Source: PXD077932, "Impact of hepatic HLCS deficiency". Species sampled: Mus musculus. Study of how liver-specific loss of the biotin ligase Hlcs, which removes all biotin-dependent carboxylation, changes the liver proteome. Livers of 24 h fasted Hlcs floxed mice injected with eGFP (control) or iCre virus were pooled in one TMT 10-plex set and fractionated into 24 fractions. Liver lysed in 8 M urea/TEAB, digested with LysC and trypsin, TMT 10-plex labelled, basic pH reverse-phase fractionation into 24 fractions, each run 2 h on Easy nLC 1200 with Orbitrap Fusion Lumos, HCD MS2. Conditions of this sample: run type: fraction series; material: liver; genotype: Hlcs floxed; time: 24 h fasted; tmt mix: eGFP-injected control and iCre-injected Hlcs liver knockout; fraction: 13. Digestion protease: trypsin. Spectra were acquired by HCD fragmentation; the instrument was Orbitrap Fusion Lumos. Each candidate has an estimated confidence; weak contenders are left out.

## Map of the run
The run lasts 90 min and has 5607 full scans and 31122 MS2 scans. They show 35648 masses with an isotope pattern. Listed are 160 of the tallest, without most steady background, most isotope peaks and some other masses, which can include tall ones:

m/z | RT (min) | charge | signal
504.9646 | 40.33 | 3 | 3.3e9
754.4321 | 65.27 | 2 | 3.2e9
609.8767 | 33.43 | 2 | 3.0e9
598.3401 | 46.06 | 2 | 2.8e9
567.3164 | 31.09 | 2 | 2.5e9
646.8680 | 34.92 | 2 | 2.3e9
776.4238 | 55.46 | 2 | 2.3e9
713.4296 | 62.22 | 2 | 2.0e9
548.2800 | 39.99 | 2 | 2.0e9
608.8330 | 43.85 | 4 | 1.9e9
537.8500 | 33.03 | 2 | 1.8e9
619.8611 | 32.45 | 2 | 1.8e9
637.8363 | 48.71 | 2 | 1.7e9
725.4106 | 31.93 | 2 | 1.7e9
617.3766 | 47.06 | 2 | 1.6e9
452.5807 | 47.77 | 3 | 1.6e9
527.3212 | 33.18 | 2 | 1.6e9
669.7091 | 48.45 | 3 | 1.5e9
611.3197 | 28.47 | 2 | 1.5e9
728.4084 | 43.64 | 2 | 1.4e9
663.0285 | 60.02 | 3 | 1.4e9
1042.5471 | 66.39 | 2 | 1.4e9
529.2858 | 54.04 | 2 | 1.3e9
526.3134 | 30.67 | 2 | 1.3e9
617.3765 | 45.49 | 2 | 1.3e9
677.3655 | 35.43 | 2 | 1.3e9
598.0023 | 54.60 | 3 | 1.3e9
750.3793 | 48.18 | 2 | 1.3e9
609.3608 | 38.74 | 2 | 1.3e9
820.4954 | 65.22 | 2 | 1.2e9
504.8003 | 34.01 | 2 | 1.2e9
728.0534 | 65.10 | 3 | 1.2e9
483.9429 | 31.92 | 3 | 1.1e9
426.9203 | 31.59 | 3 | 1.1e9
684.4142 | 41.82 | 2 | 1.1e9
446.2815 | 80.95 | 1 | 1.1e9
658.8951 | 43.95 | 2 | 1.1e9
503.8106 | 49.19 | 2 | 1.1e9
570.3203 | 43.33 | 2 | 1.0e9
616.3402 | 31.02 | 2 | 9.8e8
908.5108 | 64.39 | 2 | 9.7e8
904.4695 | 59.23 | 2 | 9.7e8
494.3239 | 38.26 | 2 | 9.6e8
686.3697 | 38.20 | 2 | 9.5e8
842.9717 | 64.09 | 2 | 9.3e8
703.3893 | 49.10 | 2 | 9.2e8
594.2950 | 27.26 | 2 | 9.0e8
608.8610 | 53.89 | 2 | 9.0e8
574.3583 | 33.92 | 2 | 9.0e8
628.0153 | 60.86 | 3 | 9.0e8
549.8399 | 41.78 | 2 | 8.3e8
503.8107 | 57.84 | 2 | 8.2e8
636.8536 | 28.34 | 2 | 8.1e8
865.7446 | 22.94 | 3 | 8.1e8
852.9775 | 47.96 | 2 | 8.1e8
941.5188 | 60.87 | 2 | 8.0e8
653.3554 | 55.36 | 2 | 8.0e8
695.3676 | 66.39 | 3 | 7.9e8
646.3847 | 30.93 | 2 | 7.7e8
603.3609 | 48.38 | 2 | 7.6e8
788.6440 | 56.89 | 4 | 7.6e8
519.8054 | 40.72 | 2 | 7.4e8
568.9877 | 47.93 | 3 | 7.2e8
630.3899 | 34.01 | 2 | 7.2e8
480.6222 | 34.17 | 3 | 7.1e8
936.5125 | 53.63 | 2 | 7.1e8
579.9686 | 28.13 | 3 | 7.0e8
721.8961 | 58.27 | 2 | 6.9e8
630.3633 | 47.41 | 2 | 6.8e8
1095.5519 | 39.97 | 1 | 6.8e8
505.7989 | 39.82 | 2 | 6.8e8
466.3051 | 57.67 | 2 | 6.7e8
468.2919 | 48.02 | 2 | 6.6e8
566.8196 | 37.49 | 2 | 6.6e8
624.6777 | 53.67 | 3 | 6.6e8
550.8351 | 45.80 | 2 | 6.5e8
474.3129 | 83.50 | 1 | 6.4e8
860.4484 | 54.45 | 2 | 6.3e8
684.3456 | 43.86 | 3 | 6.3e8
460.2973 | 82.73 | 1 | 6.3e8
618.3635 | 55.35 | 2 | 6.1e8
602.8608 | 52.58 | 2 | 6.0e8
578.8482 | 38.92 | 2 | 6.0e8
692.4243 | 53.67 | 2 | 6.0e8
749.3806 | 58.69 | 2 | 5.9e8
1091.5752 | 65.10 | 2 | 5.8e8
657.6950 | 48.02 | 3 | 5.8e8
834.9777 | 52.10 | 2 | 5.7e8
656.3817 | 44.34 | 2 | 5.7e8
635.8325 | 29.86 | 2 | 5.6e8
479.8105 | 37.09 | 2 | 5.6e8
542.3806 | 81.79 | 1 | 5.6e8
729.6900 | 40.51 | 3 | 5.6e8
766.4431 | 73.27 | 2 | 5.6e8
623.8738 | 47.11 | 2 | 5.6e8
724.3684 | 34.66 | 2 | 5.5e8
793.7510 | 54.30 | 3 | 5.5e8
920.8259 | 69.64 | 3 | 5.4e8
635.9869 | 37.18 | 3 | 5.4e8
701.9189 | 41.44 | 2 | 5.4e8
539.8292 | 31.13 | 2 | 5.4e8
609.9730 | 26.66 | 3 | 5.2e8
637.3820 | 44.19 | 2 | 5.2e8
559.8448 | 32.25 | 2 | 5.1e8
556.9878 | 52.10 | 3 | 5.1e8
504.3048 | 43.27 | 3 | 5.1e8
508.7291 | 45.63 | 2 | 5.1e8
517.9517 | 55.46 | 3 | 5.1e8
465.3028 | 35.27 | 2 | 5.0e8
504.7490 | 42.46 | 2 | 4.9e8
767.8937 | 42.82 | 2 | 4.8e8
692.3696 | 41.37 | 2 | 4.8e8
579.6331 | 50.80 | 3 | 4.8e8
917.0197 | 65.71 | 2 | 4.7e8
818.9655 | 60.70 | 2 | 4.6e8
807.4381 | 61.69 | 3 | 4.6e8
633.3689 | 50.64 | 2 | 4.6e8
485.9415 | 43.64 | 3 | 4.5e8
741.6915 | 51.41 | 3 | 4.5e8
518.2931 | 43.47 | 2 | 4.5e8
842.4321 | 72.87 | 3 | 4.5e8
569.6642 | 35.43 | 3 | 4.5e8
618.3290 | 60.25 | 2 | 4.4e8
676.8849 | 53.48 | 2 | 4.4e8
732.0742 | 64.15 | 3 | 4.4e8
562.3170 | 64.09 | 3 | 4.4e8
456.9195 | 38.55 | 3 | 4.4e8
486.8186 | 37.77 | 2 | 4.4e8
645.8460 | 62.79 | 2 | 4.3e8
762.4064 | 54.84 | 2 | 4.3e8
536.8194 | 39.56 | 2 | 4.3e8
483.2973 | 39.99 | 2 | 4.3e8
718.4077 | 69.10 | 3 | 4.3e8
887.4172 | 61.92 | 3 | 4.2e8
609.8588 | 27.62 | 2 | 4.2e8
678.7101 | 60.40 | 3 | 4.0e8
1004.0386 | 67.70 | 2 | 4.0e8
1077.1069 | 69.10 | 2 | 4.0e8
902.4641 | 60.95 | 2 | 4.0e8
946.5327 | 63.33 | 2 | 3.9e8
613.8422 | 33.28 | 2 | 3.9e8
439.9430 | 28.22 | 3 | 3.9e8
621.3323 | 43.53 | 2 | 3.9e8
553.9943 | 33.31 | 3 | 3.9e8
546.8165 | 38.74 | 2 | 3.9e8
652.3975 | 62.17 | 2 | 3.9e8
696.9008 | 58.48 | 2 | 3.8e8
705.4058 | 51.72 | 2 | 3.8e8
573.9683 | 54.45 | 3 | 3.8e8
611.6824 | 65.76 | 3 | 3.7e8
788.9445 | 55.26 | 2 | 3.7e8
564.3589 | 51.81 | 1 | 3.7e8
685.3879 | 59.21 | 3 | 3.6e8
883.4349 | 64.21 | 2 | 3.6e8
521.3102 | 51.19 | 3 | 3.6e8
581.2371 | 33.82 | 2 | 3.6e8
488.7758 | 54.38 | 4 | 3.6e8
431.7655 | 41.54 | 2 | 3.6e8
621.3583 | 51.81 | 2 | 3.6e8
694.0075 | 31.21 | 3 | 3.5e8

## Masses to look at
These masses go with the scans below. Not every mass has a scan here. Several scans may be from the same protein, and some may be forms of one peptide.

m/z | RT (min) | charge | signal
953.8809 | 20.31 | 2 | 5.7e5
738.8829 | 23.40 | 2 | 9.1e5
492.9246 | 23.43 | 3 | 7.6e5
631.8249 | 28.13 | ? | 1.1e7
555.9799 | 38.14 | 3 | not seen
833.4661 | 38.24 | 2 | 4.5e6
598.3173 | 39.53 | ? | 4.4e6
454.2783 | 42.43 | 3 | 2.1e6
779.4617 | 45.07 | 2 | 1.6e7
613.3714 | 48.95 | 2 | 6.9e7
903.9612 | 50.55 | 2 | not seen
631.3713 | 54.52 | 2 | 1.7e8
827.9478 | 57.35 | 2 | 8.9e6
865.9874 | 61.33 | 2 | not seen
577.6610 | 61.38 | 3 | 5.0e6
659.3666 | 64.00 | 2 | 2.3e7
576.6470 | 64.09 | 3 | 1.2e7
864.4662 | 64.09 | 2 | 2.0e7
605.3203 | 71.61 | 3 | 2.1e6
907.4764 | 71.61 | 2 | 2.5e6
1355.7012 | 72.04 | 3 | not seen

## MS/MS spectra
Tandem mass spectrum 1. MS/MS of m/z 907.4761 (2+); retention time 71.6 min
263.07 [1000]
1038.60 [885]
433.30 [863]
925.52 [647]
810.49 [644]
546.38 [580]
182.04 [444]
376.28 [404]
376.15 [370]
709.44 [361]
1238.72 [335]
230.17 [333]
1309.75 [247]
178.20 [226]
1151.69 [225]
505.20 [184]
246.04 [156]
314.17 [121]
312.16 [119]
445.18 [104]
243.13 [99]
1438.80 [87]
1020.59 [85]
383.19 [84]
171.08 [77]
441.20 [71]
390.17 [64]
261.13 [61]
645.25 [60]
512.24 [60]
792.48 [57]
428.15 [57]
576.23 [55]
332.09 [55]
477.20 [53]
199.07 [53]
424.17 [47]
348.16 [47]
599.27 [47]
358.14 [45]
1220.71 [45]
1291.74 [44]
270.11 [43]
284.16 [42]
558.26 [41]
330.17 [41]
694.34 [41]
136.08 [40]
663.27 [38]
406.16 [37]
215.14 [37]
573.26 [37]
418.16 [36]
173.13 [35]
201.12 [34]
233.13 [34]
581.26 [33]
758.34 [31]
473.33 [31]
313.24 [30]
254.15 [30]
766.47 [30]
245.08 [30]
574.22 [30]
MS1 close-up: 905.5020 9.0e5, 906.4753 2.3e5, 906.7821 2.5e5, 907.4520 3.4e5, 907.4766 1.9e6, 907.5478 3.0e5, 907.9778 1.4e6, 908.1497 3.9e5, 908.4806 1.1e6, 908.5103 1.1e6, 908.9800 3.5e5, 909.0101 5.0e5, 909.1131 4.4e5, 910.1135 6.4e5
Interpretation: DM[Oxidation]LEASILDTYLGK[TMT6plex]
Match confidence: 0.99
Could also be: -
From: T-complex protein 1 subunit theta (Cct8, P42932)
Annotated peaks: 136.08 is immonium Y | 173.13 is int. SI-CO | 199.07 is b2-CH4SO | 201.12 is int. SI | 215.14 is int. LE-CO | 230.17 is cleaved tag | 233.13 is int. M[Oxidation]L-CO | 243.13 is int. LE | 261.13 is int. M[Oxidation]L | 263.07 is b2 | 312.16 is b3-CH4SO | 314.17 is int. LEA | 330.17 is int. LDT | 348.16 is a3 | 358.14 is b3-H2O | 376.15 is b3 | 376.28 is y1 | 390.17 is int. M[Oxidation]LE | 433.30 is y2 | 441.20 is b4-CH4SO | 477.20 is a4 | 505.20 is b4 | 512.24 is b5-CH4SO | 546.38 is y3 | 576.23 is b5 | 599.27 is b6-CH4SO | 645.25 is b6-H2O | 663.27 is b6 | 709.44 is y4 | 758.34 is b7-H2O | 792.48 is y5-H2O | 810.49 is y5 | 925.52 is y6 | 1020.59 is y7-H2O | 1038.60 is y7 | 1151.69 is y8 | 1220.71 is y9-H2O | 1238.72 is y9 | 1291.74 is y10-H2O | 1309.75 is y10 | 1438.80 is y11

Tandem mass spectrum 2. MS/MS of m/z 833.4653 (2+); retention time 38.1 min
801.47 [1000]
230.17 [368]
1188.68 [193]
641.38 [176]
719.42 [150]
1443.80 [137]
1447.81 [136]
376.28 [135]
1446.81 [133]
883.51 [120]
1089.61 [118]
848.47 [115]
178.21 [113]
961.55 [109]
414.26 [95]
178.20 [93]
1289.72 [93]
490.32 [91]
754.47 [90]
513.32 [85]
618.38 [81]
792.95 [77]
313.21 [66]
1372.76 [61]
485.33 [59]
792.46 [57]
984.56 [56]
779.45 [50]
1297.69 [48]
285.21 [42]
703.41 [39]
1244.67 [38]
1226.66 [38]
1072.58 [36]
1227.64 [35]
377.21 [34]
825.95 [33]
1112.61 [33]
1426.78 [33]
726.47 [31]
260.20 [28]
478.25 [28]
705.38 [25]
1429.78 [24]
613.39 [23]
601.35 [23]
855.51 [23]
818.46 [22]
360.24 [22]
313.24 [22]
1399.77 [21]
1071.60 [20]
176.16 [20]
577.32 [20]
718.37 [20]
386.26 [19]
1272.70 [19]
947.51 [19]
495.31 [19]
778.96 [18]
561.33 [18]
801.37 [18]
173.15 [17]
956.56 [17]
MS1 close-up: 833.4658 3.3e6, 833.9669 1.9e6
Interpretation: [TMT6plex]-M[Oxidation]TVQLETQNK[TMT6plex]
Match confidence: 0.99
Could also be: -
From: Biliverdin reductase A (Blvra, Q9CY64)
Annotated peaks: 230.17 is cleaved tag | 376.28 is y1 | 377.21 is b1 | 414.26 is b2-CH4SO | 478.25 is b2 | 490.32 is y2 | 513.32 is b3-CH4SO | 577.32 is b3 | 601.35 is y3-NH3 | 618.38 is y3 | 641.38 is b4-CH4SO | 705.38 is b4 | 719.42 is y4 | 754.47 is b5-CH4SO | 801.47 is p-CH4SO^2 | 818.46 is b5 | 848.47 is y5 | 883.51 is b6-CH4SO | 947.51 is b6 | 961.55 is y6 | 984.56 is b7-CH4SO | 1071.60 is y7-H2O | 1072.58 is y7-NH3 | 1089.61 is y7 | 1112.61 is b8-CH4SO | 1188.68 is y8 | 1226.66 is b9-CH4SO | 1272.70 is y9-NH3 | 1289.72 is y9

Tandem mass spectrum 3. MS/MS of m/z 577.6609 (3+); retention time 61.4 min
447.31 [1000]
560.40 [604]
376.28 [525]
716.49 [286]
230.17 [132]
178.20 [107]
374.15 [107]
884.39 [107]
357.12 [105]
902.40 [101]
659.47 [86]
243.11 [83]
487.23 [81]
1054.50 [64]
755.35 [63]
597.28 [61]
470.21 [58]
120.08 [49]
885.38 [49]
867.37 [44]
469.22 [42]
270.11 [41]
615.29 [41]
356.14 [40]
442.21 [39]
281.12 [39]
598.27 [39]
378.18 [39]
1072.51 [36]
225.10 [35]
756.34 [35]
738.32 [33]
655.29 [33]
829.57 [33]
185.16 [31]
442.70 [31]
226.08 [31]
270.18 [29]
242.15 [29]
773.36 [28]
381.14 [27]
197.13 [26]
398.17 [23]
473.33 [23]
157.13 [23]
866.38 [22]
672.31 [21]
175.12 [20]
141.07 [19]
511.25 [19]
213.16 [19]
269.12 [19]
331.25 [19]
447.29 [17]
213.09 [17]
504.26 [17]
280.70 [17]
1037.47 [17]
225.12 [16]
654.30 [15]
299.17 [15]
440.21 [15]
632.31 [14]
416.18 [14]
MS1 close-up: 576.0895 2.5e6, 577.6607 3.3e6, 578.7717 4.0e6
Interpretation: QNMLQGTEIGVLAK[TMT6plex]
Match confidence: 0.99
Could also be: -
From: GTP:AMP phosphotransferase AK3, mitochondrial (Ak3, Q9WTP7)
Annotated peaks: 185.16 is int. VL-CO | 213.16 is int. VL | 225.10 is b2-H2O | 226.08 is b2-NH3 | 230.17 is cleaved tag | 242.15 is int. LQ | 243.11 is b2 | 270.18 is int. IGV | 280.70 is y3^2 | 299.17 is int. LQG | 356.14 is b3-H2O | 357.12 is b3-NH3 | 374.15 is b3 | 376.28 is y1 | 416.18 is int. QGTE | 447.31 is y2 | 469.22 is b4-H2O | 470.21 is b4-NH3 | 487.23 is b4 | 560.40 is y3 | 597.28 is b5-H2O | 598.27 is b5-NH3 | 615.29 is b5 | 654.30 is b6-H2O | 655.29 is b6-NH3 | 659.47 is y4 | 672.31 is b6 | 716.49 is y5 | 755.35 is b7-H2O | 756.34 is b7-NH3 | 773.36 is b7 | 829.57 is y6 | 884.39 is b8-H2O | 885.38 is b8-NH3 | 902.40 is b8 | 1054.50 is b10-H2O | 1072.51 is b10

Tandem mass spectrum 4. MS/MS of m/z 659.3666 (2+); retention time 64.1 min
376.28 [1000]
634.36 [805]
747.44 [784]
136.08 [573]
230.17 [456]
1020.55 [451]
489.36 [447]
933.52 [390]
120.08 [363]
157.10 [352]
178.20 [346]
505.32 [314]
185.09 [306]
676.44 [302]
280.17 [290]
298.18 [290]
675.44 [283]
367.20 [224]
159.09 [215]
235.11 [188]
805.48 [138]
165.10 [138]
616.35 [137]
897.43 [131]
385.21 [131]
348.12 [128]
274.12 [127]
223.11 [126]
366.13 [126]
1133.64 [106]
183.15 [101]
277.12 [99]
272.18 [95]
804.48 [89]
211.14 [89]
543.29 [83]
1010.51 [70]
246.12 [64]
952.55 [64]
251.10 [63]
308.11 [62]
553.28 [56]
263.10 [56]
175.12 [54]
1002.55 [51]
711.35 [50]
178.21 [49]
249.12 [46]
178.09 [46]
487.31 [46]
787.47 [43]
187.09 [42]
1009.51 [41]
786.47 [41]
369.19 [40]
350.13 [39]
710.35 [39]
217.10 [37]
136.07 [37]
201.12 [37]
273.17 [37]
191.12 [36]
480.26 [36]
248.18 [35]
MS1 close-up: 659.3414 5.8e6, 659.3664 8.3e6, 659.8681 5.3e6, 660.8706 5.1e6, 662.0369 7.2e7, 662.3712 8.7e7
Interpretation: SPLSWIEEK[TMT6plex]
Match confidence: 0.99
Could also be: -
From: Biliverdin reductase A (Blvra, Q9CY64)
Annotated peaks: 157.10 is a2 | 159.09 is immonium W | 183.15 is int. PL-CO | 185.09 is b2 | 201.12 is int. LS | 211.14 is int. PL | 230.17 is cleaved tag | 246.12 is int. SW-CO | 274.12 is int. SW | 280.17 is b3-H2O | 298.18 is b3 | 367.20 is b4-H2O | 376.28 is y1 | 385.21 is b4 | 487.31 is y2-H2O | 505.32 is y2 | 553.28 is b5-H2O | 616.35 is y3-H2O | 634.36 is y3 | 747.44 is y4 | 933.52 is y5 | 1002.55 is y6-H2O | 1020.55 is y6 | 1133.64 is y7

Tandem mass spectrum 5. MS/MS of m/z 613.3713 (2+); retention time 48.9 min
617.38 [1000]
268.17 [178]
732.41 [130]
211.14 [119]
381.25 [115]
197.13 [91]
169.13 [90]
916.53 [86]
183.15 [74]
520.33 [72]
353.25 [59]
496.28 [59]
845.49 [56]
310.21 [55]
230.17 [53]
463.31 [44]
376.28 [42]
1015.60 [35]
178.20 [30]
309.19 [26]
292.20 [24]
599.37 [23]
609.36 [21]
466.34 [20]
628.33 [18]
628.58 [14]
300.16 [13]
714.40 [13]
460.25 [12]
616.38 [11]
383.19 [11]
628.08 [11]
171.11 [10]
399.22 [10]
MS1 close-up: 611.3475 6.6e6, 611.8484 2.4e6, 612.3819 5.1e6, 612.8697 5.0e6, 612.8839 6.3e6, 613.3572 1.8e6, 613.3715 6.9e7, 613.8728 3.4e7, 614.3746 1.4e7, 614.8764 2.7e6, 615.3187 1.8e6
Interpretation: LPVALDPGSK[TMT6plex]
Match confidence: 0.99
Could also be: -
From: Dolichyl-diphosphooligosaccharide--protein glycosyltransferase subunit 1 (Rpn1, Q91YQ5)
Annotated peaks: 169.13 is int. PV-CO | 171.11 is int. VA | 183.15 is a2 | 197.13 is int. PV | 211.14 is b2 | 230.17 is cleaved tag | 268.17 is int. PVA | 292.20 is b3-H2O | 300.16 is int. ALD | 310.21 is b3 | 353.25 is a4 | 376.28 is y1 | 381.25 is b4 | 383.19 is int. LDPG | 399.22 is int. VALD | 463.31 is y2 | 496.28 is int. PVALD | 520.33 is y3 | 599.37 is y4-H2O | 609.36 is b6 | 617.38 is y4 | 714.40 is y5-H2O | 732.41 is y5 | 845.49 is y6 | 916.53 is y7 | 1015.60 is y8

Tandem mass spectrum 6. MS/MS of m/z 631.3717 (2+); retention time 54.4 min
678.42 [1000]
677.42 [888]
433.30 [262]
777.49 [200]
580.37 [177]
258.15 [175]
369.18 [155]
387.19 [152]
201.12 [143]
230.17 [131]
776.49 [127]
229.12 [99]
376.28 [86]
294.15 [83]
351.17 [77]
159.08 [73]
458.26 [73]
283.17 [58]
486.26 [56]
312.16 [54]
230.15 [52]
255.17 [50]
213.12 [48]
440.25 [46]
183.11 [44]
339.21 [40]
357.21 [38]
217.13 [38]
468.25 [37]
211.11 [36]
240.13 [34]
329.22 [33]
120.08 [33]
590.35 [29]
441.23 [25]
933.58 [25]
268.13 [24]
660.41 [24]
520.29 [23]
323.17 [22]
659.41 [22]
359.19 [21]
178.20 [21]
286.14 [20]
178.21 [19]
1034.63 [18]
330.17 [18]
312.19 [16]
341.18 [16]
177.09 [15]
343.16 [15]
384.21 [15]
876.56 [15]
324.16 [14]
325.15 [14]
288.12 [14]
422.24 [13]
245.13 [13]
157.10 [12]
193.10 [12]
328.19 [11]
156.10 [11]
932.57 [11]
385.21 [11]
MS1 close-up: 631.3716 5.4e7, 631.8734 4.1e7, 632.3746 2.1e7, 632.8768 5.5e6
Interpretation: EVTGVVPFGK[TMT6plex]
Match confidence: 0.99
Could also be: -
From: Sterol 26-hydroxylase, mitochondrial (Cyp27a1, Q9DBG1)
Annotated peaks: 120.08 is immonium F | 157.10 is int. GV | 159.08 is int. TG | 201.12 is a2 | 211.11 is b2-H2O | 217.13 is int. PF-CO | 229.12 is b2 | 230.17 is cleaved tag | 240.13 is int. VTG-H2O | 245.13 is int. PF | 258.15 is int. VTG | 312.16 is b3-H2O | 330.17 is b3 | 357.21 is int. VTGV | 359.19 is a4 | 369.18 is b4-H2O | 376.28 is y1 | 387.19 is b4 | 433.30 is y2 | 458.26 is a5 | 468.25 is b5-H2O | 486.26 is b5 | 580.37 is y3 | 659.41 is y4-H2O | 677.42 is y4 | 776.49 is y5 | 932.57 is y7

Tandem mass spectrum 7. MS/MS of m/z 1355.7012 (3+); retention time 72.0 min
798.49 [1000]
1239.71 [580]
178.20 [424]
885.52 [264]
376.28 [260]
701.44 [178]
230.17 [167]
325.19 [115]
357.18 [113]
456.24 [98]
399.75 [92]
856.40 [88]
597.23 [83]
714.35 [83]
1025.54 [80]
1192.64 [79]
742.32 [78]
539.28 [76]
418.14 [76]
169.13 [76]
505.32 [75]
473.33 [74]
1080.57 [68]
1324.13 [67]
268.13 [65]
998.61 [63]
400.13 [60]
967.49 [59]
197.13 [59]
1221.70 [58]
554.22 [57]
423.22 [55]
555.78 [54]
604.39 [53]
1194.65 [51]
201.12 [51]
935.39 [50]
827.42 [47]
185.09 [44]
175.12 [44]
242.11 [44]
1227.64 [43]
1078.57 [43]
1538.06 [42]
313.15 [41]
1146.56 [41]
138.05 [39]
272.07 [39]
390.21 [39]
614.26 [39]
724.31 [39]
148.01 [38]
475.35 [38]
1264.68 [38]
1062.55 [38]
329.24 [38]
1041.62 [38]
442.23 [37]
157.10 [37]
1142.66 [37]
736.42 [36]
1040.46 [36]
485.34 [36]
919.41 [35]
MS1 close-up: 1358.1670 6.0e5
Interpretation: QC[Carbamidomethyl]EPVQPVTTWEIASLPSTAVTSETLPGSLSPPVEK[TMT6plex]
Match confidence: 0.90
Could also be: -
From: Isoform 3 of Disks large homolog 1 (Dlg1, Q811D0-3) (or a close relative)
Annotated peaks: 157.10 is int. PS-CO | 169.13 is int. PV-CO | 185.09 is int. PS | 197.13 is int. PV | 201.12 is int. VT | 230.17 is cleaved tag | 242.11 is int. PGS | 272.07 is b2-NH3 | 325.19 is int. PVQ | 357.18 is int. PSTA | 376.28 is y1 | 399.75 is y5^2 | 400.13 is b3-H2O | 418.14 is b3 | 423.22 is int. PPVE | 442.23 is int. PGSLS | 456.24 is int. PSTAV | 505.32 is y2 | 539.28 is int. PGSLSP | 597.23 is b5-NH3 | 604.39 is y3 | 614.26 is b5 | 701.44 is y4 | 714.35 is int. PVTTWE | 724.31 is b6-H2O | 742.32 is b6 | 798.49 is y5 | 885.52 is y6 | 998.61 is y7 | 1142.66 is y9 | 1221.70 is y10-H2O | 1239.71 is y10

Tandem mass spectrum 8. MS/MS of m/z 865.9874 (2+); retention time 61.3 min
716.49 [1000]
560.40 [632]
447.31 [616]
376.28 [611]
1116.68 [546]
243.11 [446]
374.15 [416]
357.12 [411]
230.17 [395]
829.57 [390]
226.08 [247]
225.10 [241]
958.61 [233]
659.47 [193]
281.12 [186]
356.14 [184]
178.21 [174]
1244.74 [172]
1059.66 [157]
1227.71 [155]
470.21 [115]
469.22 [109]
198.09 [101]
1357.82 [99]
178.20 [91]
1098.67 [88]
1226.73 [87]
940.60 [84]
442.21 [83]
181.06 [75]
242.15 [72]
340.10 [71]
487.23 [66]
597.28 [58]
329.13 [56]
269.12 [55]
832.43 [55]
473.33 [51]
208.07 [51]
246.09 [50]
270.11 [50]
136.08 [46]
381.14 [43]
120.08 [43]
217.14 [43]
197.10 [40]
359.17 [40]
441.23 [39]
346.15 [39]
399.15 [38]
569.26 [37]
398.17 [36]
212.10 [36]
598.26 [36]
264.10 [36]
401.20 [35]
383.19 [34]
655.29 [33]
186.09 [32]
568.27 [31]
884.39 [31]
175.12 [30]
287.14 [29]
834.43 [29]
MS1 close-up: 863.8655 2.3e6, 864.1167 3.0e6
Same neutral mass as scan 3, at another charge and at about the same time. Shared peaks include that scan's b3, b4, y1, y2, y3, y4, y5 and y6.
Interpretation: QNMLQGTEIGVLAK[TMT6plex]
Match confidence: 0.99
Could also be: -
From: GTP:AMP phosphotransferase AK3, mitochondrial (Ak3, Q9WTP7)
Annotated peaks: 186.09 is int. QG | 225.10 is b2-H2O | 226.08 is b2-NH3 | 230.17 is cleaved tag | 242.15 is int. LQ | 243.11 is b2 | 246.09 is int. NM | 269.12 is int. QGT-H2O | 287.14 is int. QGT | 346.15 is a3 | 356.14 is b3-H2O | 357.12 is b3-NH3 | 359.17 is int. NML | 374.15 is b3 | 376.28 is y1 | 401.20 is int. GTEI | 447.31 is y2 | 469.22 is b4-H2O | 470.21 is b4-NH3 | 487.23 is b4 | 560.40 is y3 | 597.28 is b5-H2O | 598.26 is b5-NH3 | 655.29 is b6-NH3 | 659.47 is y4 | 716.49 is y5 | 829.57 is y6 | 884.39 is b8-H2O | 940.60 is y7-H2O | 958.61 is y7 | 1059.66 is y8 | 1098.67 is y9-H2O | 1116.68 is y9 | 1226.73 is y10-H2O | 1227.71 is y10-NH3 | 1244.74 is y10 | 1357.82 is y11

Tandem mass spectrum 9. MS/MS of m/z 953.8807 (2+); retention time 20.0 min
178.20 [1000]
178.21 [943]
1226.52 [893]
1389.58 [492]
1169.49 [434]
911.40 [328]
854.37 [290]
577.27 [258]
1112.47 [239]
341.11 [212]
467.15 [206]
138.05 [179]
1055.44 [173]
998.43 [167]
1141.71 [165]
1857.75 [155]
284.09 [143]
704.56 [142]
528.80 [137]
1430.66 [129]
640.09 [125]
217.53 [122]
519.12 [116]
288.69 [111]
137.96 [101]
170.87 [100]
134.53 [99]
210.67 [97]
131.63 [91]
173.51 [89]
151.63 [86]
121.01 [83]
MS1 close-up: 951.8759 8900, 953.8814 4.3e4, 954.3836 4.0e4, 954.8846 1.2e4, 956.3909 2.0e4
Interpretation: no confident match

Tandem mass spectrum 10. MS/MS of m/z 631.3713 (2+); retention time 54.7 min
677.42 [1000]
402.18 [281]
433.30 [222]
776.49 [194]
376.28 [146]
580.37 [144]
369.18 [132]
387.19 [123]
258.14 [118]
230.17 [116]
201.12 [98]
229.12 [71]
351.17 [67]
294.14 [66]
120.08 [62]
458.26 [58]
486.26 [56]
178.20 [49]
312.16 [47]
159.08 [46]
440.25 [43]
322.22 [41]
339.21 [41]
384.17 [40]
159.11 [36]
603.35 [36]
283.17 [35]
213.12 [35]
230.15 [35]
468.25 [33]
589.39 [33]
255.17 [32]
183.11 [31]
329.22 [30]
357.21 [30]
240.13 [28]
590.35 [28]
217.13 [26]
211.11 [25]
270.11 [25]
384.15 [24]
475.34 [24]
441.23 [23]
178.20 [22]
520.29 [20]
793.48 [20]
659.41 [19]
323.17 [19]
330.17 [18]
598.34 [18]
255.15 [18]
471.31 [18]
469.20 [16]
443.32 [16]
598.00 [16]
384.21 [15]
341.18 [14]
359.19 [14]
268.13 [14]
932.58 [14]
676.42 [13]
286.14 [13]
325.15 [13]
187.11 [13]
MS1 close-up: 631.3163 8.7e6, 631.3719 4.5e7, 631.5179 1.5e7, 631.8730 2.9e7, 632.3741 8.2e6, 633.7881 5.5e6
The same precursor as scan 6 and at about the same time. Recurring here: scan 6's b4, b5, y1, y2, y3, y4, y5 and y7.
Interpretation: EVTGVVPFGK[TMT6plex]
Match confidence: 0.99
Could also be: -
From: Sterol 26-hydroxylase, mitochondrial (Cyp27a1, Q9DBG1)
Annotated peaks: 120.08 is immonium F | 159.08 is int. TG | 201.12 is a2 | 211.11 is b2-H2O | 229.12 is b2 | 230.17 is cleaved tag | 240.13 is int. VTG-H2O | 258.14 is int. VTG | 312.16 is b3-H2O | 330.17 is b3 | 357.21 is int. VTGV | 359.19 is a4 | 369.18 is b4-H2O | 376.28 is y1 | 387.19 is b4 | 433.30 is y2 | 458.26 is a5 | 468.25 is b5-H2O | 486.26 is b5 | 580.37 is y3 | 659.41 is y4-H2O | 677.42 is y4 | 776.49 is y5 | 932.58 is y7

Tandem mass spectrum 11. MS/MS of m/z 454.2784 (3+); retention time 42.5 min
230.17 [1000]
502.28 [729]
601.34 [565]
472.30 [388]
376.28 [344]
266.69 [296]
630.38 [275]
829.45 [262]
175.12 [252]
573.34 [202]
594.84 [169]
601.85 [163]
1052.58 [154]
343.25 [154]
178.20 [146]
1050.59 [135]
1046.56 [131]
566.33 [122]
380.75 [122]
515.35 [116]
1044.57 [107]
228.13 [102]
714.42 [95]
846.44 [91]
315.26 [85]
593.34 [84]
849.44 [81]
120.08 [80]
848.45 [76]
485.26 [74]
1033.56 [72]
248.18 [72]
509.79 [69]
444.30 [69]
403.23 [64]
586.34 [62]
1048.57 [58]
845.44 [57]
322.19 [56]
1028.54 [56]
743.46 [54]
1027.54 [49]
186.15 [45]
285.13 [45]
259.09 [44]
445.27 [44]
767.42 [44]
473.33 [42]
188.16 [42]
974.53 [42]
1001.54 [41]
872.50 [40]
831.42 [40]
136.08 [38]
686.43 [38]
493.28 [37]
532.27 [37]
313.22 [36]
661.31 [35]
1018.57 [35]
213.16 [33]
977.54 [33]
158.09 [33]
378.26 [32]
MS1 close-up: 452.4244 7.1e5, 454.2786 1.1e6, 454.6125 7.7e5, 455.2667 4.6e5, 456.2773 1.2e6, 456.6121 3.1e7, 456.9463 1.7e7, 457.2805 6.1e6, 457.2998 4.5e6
Interpretation: [TMT6plex]-LEEIDRK[TMT6plex]
Match confidence: 0.80
Could also be: [TMT6plex]-LEEVERK[TMT6plex], probability 0.15
The evidence is split between these peptides.
From: Signal transducing adapter molecule 2 (Stam2, O88811), if the peptide is right
Annotated peaks (first sequence): 230.17 is cleaved tag | 259.09 is int. EE | 266.69 is y2^2 | 315.26 is a1 | 343.25 is b1 | 376.28 is y1 | 380.75 is y4^2 | 444.30 is a2 | 445.27 is y5^2 | 472.30 is b2 | 493.28 is b6^2 | 509.79 is y6^2 | 515.35 is y2-NH3 | 573.34 is a3 | 601.34 is b3 | 630.38 is y3-NH3 | 686.43 is a4 | 714.42 is b4 | 743.46 is y4-NH3 | 829.45 is b5 | 872.50 is y5-NH3 | 1001.54 is y6-NH3 | 1018.57 is y6

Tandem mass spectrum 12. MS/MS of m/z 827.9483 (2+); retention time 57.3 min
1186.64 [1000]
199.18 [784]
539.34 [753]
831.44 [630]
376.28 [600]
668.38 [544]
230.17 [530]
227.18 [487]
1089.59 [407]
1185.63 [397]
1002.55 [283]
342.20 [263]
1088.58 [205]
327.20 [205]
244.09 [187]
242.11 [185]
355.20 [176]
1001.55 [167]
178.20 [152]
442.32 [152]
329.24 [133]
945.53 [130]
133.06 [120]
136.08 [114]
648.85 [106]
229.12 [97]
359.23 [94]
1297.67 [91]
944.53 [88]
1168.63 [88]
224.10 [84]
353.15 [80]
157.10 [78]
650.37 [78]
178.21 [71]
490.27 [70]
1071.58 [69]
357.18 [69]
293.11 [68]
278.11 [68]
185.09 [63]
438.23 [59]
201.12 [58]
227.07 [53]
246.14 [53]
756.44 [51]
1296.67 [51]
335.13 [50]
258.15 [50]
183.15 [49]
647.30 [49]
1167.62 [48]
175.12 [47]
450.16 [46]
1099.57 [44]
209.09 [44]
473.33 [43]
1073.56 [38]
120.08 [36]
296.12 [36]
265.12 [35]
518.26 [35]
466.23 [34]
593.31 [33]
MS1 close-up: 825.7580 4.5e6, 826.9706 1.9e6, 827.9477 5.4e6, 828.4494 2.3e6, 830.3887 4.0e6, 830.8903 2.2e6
Interpretation: LLDQPSGLYEYK[TMT6plex]
Match confidence: 0.99
Could also be: -
From: Phosphatidylcholine transfer protein (Pctp, P53808)
Annotated peaks: 136.08 is immonium Y | 157.10 is int. PS-CO | 185.09 is int. PS | 199.18 is a2 | 201.12 is int. LD-CO | 224.10 is int. PSG-H2O | 227.18 is b2 | 229.12 is int. LD | 230.17 is cleaved tag | 242.11 is int. PSG | 244.09 is int. DQ | 258.15 is int. SGL | 265.12 is int. YE-CO | 293.11 is int. YE | 342.20 is b3 | 355.20 is int. PSGL | 357.18 is int. LDQ | 376.28 is y1 | 518.26 is int. PSGLY | 539.34 is y2 | 647.30 is int. PSGLYE | 650.37 is y3-H2O | 668.38 is y3 | 831.44 is y4 | 944.53 is y5 | 1001.55 is y6 | 1088.58 is y7 | 1167.62 is y8-H2O | 1185.63 is y8 | 1296.67 is y9-NH3

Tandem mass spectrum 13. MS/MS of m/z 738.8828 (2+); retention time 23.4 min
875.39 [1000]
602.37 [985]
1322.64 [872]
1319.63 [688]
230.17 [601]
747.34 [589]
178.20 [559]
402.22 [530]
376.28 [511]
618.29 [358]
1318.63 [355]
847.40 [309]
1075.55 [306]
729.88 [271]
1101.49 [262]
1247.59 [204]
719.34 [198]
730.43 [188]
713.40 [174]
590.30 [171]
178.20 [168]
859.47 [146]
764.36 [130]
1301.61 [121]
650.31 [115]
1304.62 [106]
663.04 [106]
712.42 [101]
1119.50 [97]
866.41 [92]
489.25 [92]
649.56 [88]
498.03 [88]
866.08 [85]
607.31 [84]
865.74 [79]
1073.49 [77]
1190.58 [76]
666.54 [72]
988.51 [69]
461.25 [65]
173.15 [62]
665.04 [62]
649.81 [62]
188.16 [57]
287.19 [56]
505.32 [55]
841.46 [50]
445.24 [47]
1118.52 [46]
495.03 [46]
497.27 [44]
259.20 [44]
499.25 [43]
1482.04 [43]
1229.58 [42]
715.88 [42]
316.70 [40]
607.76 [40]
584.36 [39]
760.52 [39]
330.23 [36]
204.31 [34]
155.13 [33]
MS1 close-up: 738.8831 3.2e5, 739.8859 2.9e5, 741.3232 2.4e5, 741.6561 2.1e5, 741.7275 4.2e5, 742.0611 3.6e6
Interpretation: [TMT6plex]-GDSEEQPEK[TMT6plex]
Match confidence: 0.99
Could also be: -
From: AT-rich interactive domain-containing protein 1B (Arid1b, E9Q4N7)
Annotated peaks: 230.17 is cleaved tag | 259.20 is a1 | 287.19 is b1 | 376.28 is y1 | 402.22 is b2 | 461.25 is a3 | 489.25 is b3 | 505.32 is y2 | 584.36 is y3-H2O | 590.30 is a4 | 602.37 is y3 | 618.29 is b4 | 712.42 is y4-H2O | 713.40 is y4-NH3 | 719.34 is a5 | 729.88 is p-H2O^2 | 730.43 is y4 | 747.34 is b5 | 841.46 is y5-H2O | 847.40 is a6 | 859.47 is y5 | 875.39 is b6 | 988.51 is y6 | 1073.49 is a8 | 1075.55 is y7 | 1101.49 is b8 | 1190.58 is y8

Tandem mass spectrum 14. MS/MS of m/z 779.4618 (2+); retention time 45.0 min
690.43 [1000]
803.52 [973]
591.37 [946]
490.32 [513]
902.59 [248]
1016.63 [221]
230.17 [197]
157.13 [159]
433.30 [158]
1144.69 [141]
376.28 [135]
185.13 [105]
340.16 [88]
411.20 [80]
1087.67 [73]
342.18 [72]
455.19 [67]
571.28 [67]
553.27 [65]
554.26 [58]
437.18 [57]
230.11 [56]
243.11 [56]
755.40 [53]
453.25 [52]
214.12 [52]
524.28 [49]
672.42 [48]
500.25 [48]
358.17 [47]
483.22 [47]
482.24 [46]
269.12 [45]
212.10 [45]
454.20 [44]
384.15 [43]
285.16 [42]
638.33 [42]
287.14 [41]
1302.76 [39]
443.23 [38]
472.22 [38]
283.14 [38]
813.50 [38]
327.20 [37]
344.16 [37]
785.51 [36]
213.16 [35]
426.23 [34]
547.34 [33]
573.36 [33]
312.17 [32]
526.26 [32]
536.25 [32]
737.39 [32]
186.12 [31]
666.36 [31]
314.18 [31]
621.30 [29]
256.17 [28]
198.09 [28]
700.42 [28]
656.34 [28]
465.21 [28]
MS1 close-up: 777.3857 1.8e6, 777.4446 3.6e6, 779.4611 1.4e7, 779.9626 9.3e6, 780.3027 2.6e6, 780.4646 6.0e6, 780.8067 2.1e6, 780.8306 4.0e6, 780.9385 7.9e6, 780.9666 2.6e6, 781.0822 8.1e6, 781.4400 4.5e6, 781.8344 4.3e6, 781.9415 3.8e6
Interpretation: AIAGTGANVIVTGGK[TMT6plex]
Match confidence: 0.99
Could also be: -
From: T-complex protein 1 subunit theta (Cct8, P42932)
Annotated peaks: 157.13 is a2 | 185.13 is b2 | 186.12 is int. NV-CO | 212.10 is int. AGT-H2O | 213.16 is int. VI | 214.12 is int. NV | 230.11 is int. AGT | 230.17 is cleaved tag | 243.11 is int. GAN | 256.17 is b3 | 285.16 is int. ANV | 287.14 is int. AGTG | 327.20 is int. NVI | 342.18 is int. GANV | 344.16 is int. TGAN | 376.28 is y1 | 433.30 is y2 | 453.25 is b6-H2O | 490.32 is y3 | 524.28 is b7-H2O | 573.36 is y4-H2O | 591.37 is y4 | 638.33 is b8-H2O | 656.34 is b8 | 672.42 is y5-H2O | 690.43 is y5 | 737.39 is b9-H2O | 755.40 is b9 | 785.51 is y6-H2O | 803.52 is y6 | 902.59 is y7 | 1016.63 is y8 | 1087.67 is y9 | 1144.69 is y10 | 1302.76 is y12

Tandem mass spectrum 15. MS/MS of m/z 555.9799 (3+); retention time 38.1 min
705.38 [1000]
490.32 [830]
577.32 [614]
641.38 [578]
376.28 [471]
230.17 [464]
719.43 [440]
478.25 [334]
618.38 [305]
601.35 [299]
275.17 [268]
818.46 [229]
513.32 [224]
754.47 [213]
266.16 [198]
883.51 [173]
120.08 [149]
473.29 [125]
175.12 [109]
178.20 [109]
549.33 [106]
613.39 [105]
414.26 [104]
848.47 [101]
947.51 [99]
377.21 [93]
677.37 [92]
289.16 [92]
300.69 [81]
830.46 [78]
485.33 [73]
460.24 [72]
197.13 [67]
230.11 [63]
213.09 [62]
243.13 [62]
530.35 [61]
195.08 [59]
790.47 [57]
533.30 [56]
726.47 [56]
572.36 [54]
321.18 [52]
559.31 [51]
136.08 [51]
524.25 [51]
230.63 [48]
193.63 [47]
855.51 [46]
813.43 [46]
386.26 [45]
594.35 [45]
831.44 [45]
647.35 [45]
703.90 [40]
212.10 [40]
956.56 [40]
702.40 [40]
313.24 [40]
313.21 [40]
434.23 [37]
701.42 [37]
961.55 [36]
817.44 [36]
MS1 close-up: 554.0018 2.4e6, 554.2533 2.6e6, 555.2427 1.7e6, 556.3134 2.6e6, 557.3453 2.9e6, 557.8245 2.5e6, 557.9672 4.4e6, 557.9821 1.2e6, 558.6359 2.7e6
Same neutral mass as scan 2, at another charge and at about the same time. Shared peaks include scan 2's b5, b6, y1, y2, y3, y4, y5 and y6.
Interpretation: [TMT6plex]-M[Oxidation]TVQLETQNK[TMT6plex]
Match confidence: 0.99
Could also be: -
From: Biliverdin reductase A (Blvra, Q9CY64)
Annotated peaks: 212.10 is int. TQ-H2O | 230.11 is int. TQ | 230.17 is cleaved tag | 243.13 is int. LE | 376.28 is y1 | 377.21 is b1 | 414.26 is b2-CH4SO | 460.24 is b2-H2O | 473.29 is y2-NH3 | 478.25 is b2 | 490.32 is y2 | 513.32 is b3-CH4SO | 549.33 is a3 | 559.31 is b3-H2O | 577.32 is b3 | 601.35 is y3-NH3 | 618.38 is y3 | 641.38 is b4-CH4SO | 701.42 is y4-H2O | 702.40 is y4-NH3 | 705.38 is b4 | 719.43 is y4 | 754.47 is b5-CH4SO | 790.47 is a5 | 818.46 is b5 | 830.46 is y5-H2O | 831.44 is y5-NH3 | 848.47 is y5 | 883.51 is b6-CH4SO | 947.51 is b6 | 961.55 is y6

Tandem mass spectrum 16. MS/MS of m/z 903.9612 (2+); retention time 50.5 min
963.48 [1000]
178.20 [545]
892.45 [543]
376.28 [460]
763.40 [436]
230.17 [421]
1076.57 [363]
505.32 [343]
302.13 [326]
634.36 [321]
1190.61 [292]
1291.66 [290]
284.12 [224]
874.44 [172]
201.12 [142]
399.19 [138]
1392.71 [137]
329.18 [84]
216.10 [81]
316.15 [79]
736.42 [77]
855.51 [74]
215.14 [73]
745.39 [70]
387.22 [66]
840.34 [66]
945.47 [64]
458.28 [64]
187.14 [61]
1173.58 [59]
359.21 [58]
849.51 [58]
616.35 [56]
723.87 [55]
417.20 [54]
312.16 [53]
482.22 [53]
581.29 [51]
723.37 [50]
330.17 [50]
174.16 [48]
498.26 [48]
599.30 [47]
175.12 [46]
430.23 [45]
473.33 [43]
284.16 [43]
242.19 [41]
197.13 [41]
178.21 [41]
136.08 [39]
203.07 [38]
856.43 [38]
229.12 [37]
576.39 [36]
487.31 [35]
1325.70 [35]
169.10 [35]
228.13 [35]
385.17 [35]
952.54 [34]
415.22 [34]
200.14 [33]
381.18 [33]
Interpretation: VSDLTTNLAEEEEK[TMT6plex]
Match confidence: 0.99
Could also be: -
From: Myosin-11 (Myh11, O08638)
Annotated peaks: 169.10 is b2-H2O | 187.14 is int. LT-CO | 197.13 is int. LT-H2O | 200.14 is int. NL-CO | 201.12 is int. DL-CO | 203.07 is int. SD | 215.14 is int. LT | 216.10 is int. TN | 228.13 is int. NL | 229.12 is int. DL | 230.17 is cleaved tag | 284.12 is b3-H2O | 302.13 is b3 | 312.16 is int. DLT-H2O | 316.15 is int. SDL | 329.18 is int. TNL | 330.17 is int. DLT | 376.28 is y1 | 387.22 is a4 | 415.22 is b4 | 417.20 is int. SDLT | 430.23 is int. LTTN | 487.31 is y2-H2O | 498.26 is b5-H2O | 505.32 is y2 | 599.30 is b6-H2O | 616.35 is y3-H2O | 634.36 is y3 | 745.39 is y4-H2O | 763.40 is y4 | 874.44 is y5-H2O | 892.45 is y5 | 945.47 is y6-H2O | 963.48 is y6 | 1076.57 is y7 | 1190.61 is y8 | 1291.66 is y9 | 1392.71 is y10

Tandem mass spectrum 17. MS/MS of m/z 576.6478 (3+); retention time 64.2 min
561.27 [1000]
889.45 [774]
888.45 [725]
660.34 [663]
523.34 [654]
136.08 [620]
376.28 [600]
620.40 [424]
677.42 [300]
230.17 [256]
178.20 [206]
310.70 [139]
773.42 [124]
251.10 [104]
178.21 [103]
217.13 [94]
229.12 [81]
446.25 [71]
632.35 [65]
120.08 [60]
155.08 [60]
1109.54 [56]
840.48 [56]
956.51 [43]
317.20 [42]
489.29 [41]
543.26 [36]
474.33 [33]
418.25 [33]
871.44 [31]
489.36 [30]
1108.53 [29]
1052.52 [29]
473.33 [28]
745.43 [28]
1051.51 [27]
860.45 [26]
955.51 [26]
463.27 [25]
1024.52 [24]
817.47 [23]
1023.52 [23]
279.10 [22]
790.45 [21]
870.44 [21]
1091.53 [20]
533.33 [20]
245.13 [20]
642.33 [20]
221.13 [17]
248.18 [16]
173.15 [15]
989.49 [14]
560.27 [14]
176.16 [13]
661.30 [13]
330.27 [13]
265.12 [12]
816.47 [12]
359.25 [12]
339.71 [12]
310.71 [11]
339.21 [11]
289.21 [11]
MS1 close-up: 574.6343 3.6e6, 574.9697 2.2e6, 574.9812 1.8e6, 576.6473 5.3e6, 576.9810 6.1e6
Interpretation: [TMT6plex]-SEDVLDYGPFK[TMT6plex]
Match confidence: 0.99
Could also be: -
From: Dolichyl-diphosphooligosaccharide--protein glycosyltransferase subunit 1 (Rpn1, Q91YQ5)
Annotated peaks: 120.08 is immonium F | 136.08 is immonium Y | 155.08 is int. GP | 217.13 is int. PF-CO | 229.12 is int. LD | 230.17 is cleaved tag | 245.13 is int. PF | 251.10 is int. DY-CO | 279.10 is int. DY | 289.21 is a1 | 310.70 is y3^2 | 317.20 is b1 | 339.21 is y4^2 | 359.25 is y1-NH3 | 376.28 is y1 | 418.25 is a2 | 446.25 is b2 | 523.34 is y2 | 543.26 is b3-H2O | 561.27 is b3 | 620.40 is y3 | 632.35 is a4 | 642.33 is b4-H2O | 660.34 is b4 | 677.42 is y4 | 745.43 is a5 | 773.42 is b5 | 840.48 is y5 | 870.44 is b6-H2O | 888.45 is b6 | 889.45 is b6 13C | 955.51 is y6 | 1023.52 is a7 | 1024.52 is a7 13C | 1051.51 is b7 | 1052.52 is b7 13C | 1108.53 is b8

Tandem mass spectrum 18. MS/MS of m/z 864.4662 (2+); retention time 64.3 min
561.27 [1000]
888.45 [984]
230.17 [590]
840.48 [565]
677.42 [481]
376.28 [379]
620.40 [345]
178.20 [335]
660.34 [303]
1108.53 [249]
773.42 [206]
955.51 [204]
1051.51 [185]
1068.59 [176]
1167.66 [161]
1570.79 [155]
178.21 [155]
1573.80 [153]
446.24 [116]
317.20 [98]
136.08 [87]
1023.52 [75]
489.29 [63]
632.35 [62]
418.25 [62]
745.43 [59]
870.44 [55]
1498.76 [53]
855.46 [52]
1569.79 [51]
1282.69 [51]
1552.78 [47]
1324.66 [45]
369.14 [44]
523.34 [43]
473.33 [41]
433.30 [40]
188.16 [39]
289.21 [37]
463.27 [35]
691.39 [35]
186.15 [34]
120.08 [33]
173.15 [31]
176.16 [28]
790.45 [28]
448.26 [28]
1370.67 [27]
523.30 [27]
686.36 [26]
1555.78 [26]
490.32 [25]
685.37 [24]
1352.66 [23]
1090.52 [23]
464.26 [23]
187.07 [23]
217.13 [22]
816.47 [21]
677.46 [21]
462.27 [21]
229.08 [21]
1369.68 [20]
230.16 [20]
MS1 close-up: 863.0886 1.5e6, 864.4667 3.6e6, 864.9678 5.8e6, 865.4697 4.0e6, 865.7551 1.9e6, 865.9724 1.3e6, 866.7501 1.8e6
Same neutral mass as scan 17, at another charge and at about the same time. Recurring here: scan 17's b7, b8, y1, y2, y3, y4, y5 and y6.
Interpretation: [TMT6plex]-SEDVLDYGPFK[TMT6plex]
Match confidence: 0.99
Could also be: -
From: Dolichyl-diphosphooligosaccharide--protein glycosyltransferase subunit 1 (Rpn1, Q91YQ5)
Annotated peaks: 120.08 is immonium F | 136.08 is immonium Y | 230.17 is cleaved tag | 289.21 is a1 | 317.20 is b1 | 376.28 is y1 | 418.25 is a2 | 446.24 is b2 | 523.34 is y2 | 561.27 is b3 | 620.40 is y3 | 632.35 is a4 | 660.34 is b4 | 677.42 is y4 | 745.43 is a5 | 773.42 is b5 | 840.48 is y5 | 855.46 is p-H2O^2 | 870.44 is b6-H2O | 888.45 is b6 | 955.51 is y6 | 1023.52 is a7 | 1051.51 is b7 | 1068.59 is y7 | 1090.52 is b8-H2O | 1108.53 is b8 | 1167.66 is y8 | 1282.69 is y9 | 1324.66 is a10 | 1352.66 is b10

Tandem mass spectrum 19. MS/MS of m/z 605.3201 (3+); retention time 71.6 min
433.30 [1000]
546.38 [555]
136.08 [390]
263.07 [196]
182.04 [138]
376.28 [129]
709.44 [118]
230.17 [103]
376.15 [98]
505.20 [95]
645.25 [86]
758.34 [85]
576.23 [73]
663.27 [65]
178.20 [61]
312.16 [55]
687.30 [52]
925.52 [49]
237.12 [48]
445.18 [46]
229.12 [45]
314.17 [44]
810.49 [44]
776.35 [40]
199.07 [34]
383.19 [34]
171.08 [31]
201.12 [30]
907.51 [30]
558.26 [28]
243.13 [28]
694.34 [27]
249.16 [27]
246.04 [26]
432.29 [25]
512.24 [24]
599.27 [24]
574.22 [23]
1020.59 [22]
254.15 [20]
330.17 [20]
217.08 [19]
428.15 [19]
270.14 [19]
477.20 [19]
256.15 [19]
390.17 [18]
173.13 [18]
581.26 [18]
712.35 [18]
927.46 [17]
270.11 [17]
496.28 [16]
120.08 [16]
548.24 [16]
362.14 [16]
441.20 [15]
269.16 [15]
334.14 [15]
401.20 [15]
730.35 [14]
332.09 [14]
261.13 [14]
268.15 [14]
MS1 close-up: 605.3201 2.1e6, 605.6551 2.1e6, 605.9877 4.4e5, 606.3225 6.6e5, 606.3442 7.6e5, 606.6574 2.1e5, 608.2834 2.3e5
The same neutral mass as scan 1, in a different charge state and at about the same time. The peaks in common include scan 1's b5, b6, y1, y2, y3, y4, y5 and y6.
Interpretation: DM[Oxidation]LEASILDTYLGK[TMT6plex]
Match confidence: 0.99
Could also be: -
From: T-complex protein 1 subunit theta (Cct8, P42932)
Annotated peaks: 136.08 is immonium Y | 173.13 is int. SI-CO | 199.07 is b2-CH4SO | 201.12 is int. SI | 217.08 is int. DT | 229.12 is int. LD | 230.17 is cleaved tag | 243.13 is int. LE | 261.13 is int. M[Oxidation]L | 263.07 is b2 | 312.16 is b3-CH4SO | 314.17 is int. LEA | 330.17 is int. LDT | 376.15 is b3 | 376.28 is y1 | 390.17 is int. M[Oxidation]LE | 401.20 is int. LEAS | 433.30 is y2 | 441.20 is b4-CH4SO | 477.20 is a4 | 505.20 is b4 | 512.24 is b5-CH4SO | 546.38 is y3 | 548.24 is a5 | 576.23 is b5 | 599.27 is b6-CH4SO | 645.25 is b6-H2O | 663.27 is b6 | 709.44 is y4 | 712.35 is b7-CH4SO | 758.34 is b7-H2O | 776.35 is b7 | 810.49 is y5 | 907.51 is y6-H2O | 925.52 is y6 | 1020.59 is y7-H2O

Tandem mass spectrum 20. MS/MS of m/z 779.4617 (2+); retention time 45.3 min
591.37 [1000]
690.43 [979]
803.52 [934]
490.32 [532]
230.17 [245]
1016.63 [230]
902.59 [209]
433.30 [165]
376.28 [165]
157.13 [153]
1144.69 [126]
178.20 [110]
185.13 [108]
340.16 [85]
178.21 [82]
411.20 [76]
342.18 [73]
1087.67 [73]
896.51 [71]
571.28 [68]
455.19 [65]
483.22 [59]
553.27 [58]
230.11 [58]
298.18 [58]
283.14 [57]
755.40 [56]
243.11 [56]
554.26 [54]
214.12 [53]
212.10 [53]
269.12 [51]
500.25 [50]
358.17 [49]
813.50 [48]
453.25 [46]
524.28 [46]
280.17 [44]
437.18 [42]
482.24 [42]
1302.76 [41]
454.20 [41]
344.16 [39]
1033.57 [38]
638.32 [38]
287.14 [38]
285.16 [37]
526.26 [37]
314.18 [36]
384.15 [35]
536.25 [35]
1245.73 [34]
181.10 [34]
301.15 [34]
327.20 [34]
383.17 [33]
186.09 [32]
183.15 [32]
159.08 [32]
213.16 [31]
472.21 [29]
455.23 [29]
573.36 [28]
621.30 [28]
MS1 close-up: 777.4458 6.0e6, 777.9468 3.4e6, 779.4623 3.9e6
Same precursor as scan 14 and at about the same time. The peaks in common include that scan's y4, y5, y6, y7, y8, y9, y10 and y12.
Interpretation: AIAGTGANVIVTGGK[TMT6plex]
Match confidence: 0.99
Could also be: -
From: T-complex protein 1 subunit theta (Cct8, P42932)
Annotated peaks: 157.13 is a2 | 159.08 is int. GT | 185.13 is b2 | 186.09 is int. AN | 212.10 is int. AGT-H2O | 213.16 is int. VI | 214.12 is int. NV | 230.11 is int. AGT | 230.17 is cleaved tag | 243.11 is int. GAN | 285.16 is int. ANV | 287.14 is int. AGTG | 327.20 is int. NVI | 342.18 is int. GANV | 344.16 is int. TGAN | 376.28 is y1 | 433.30 is y2 | 453.25 is b6-H2O | 490.32 is y3 | 524.28 is b7-H2O | 573.36 is y4-H2O | 591.37 is y4 | 638.32 is b8-H2O | 690.43 is y5 | 755.40 is b9 | 803.52 is y6 | 902.59 is y7 | 1016.63 is y8 | 1087.67 is y9 | 1144.69 is y10 | 1245.73 is y11 | 1302.76 is y12

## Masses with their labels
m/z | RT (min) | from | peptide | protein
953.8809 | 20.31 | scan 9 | unknown | -
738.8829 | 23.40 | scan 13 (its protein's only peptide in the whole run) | [TMT6plex]-GDSEEQPEK[TMT6plex] | Arid1b (rests on one peptide)
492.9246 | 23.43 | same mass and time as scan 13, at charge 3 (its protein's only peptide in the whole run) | [TMT6plex]-GDSEEQPEK[TMT6plex] | Arid1b (rests on one peptide)
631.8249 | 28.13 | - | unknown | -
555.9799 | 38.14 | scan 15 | [TMT6plex]-M[Oxidation]TVQLETQNK[TMT6plex] | Blvra
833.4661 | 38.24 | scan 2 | [TMT6plex]-M[Oxidation]TVQLETQNK[TMT6plex] | Blvra
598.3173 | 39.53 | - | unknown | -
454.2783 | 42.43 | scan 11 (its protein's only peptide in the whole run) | [TMT6plex]-LEEIDRK[TMT6plex] (uncertain) | Stam2, if the peptide is right (rests on one peptide)
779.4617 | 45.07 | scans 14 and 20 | AIAGTGANVIVTGGK[TMT6plex] | Cct8
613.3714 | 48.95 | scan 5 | LPVALDPGSK[TMT6plex] | Rpn1
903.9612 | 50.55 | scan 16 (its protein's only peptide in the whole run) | VSDLTTNLAEEEEK[TMT6plex] | Myh11 (rests on one peptide)
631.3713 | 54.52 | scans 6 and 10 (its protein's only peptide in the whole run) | EVTGVVPFGK[TMT6plex] | Cyp27a1 (rests on one peptide)
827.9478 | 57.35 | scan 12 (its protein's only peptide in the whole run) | LLDQPSGLYEYK[TMT6plex] | Pctp (rests on one peptide)
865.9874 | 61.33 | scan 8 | QNMLQGTEIGVLAK[TMT6plex] | Ak3
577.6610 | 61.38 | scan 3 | QNMLQGTEIGVLAK[TMT6plex] | Ak3
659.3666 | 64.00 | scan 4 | SPLSWIEEK[TMT6plex] | Blvra
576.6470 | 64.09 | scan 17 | [TMT6plex]-SEDVLDYGPFK[TMT6plex] | Rpn1
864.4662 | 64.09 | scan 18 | [TMT6plex]-SEDVLDYGPFK[TMT6plex] | Rpn1
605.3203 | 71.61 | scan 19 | DM[Oxidation]LEASILDTYLGK[TMT6plex] | Cct8
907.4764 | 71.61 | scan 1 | DM[Oxidation]LEASILDTYLGK[TMT6plex] | Cct8
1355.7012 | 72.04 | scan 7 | QC[Carbamidomethyl]EPVQPVTTWEIASLPSTAVTSETLPGSLSPPVEK[TMT6plex] | Dlg1 (or a close relative)

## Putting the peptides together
- Scans 1, 14, 19 and 20: 2 peptides of T-complex protein 1 subunit theta (Cct8, P42932). These scans cover residues 282-296 and 491-504 of its 548 residues.
- Scans 2, 4 and 15: 2 peptides of Biliverdin reductase A (Blvra, Q9CY64). These scans cover residues 200-218 of its 295 residues.
- Scans 5, 17 and 18: 2 peptides of Dolichyl-diphosphooligosaccharide--protein glycosyltransferase subunit 1 (Rpn1, Q91YQ5). These scans cover residues 118-127 and 195-205 of its 608 residues.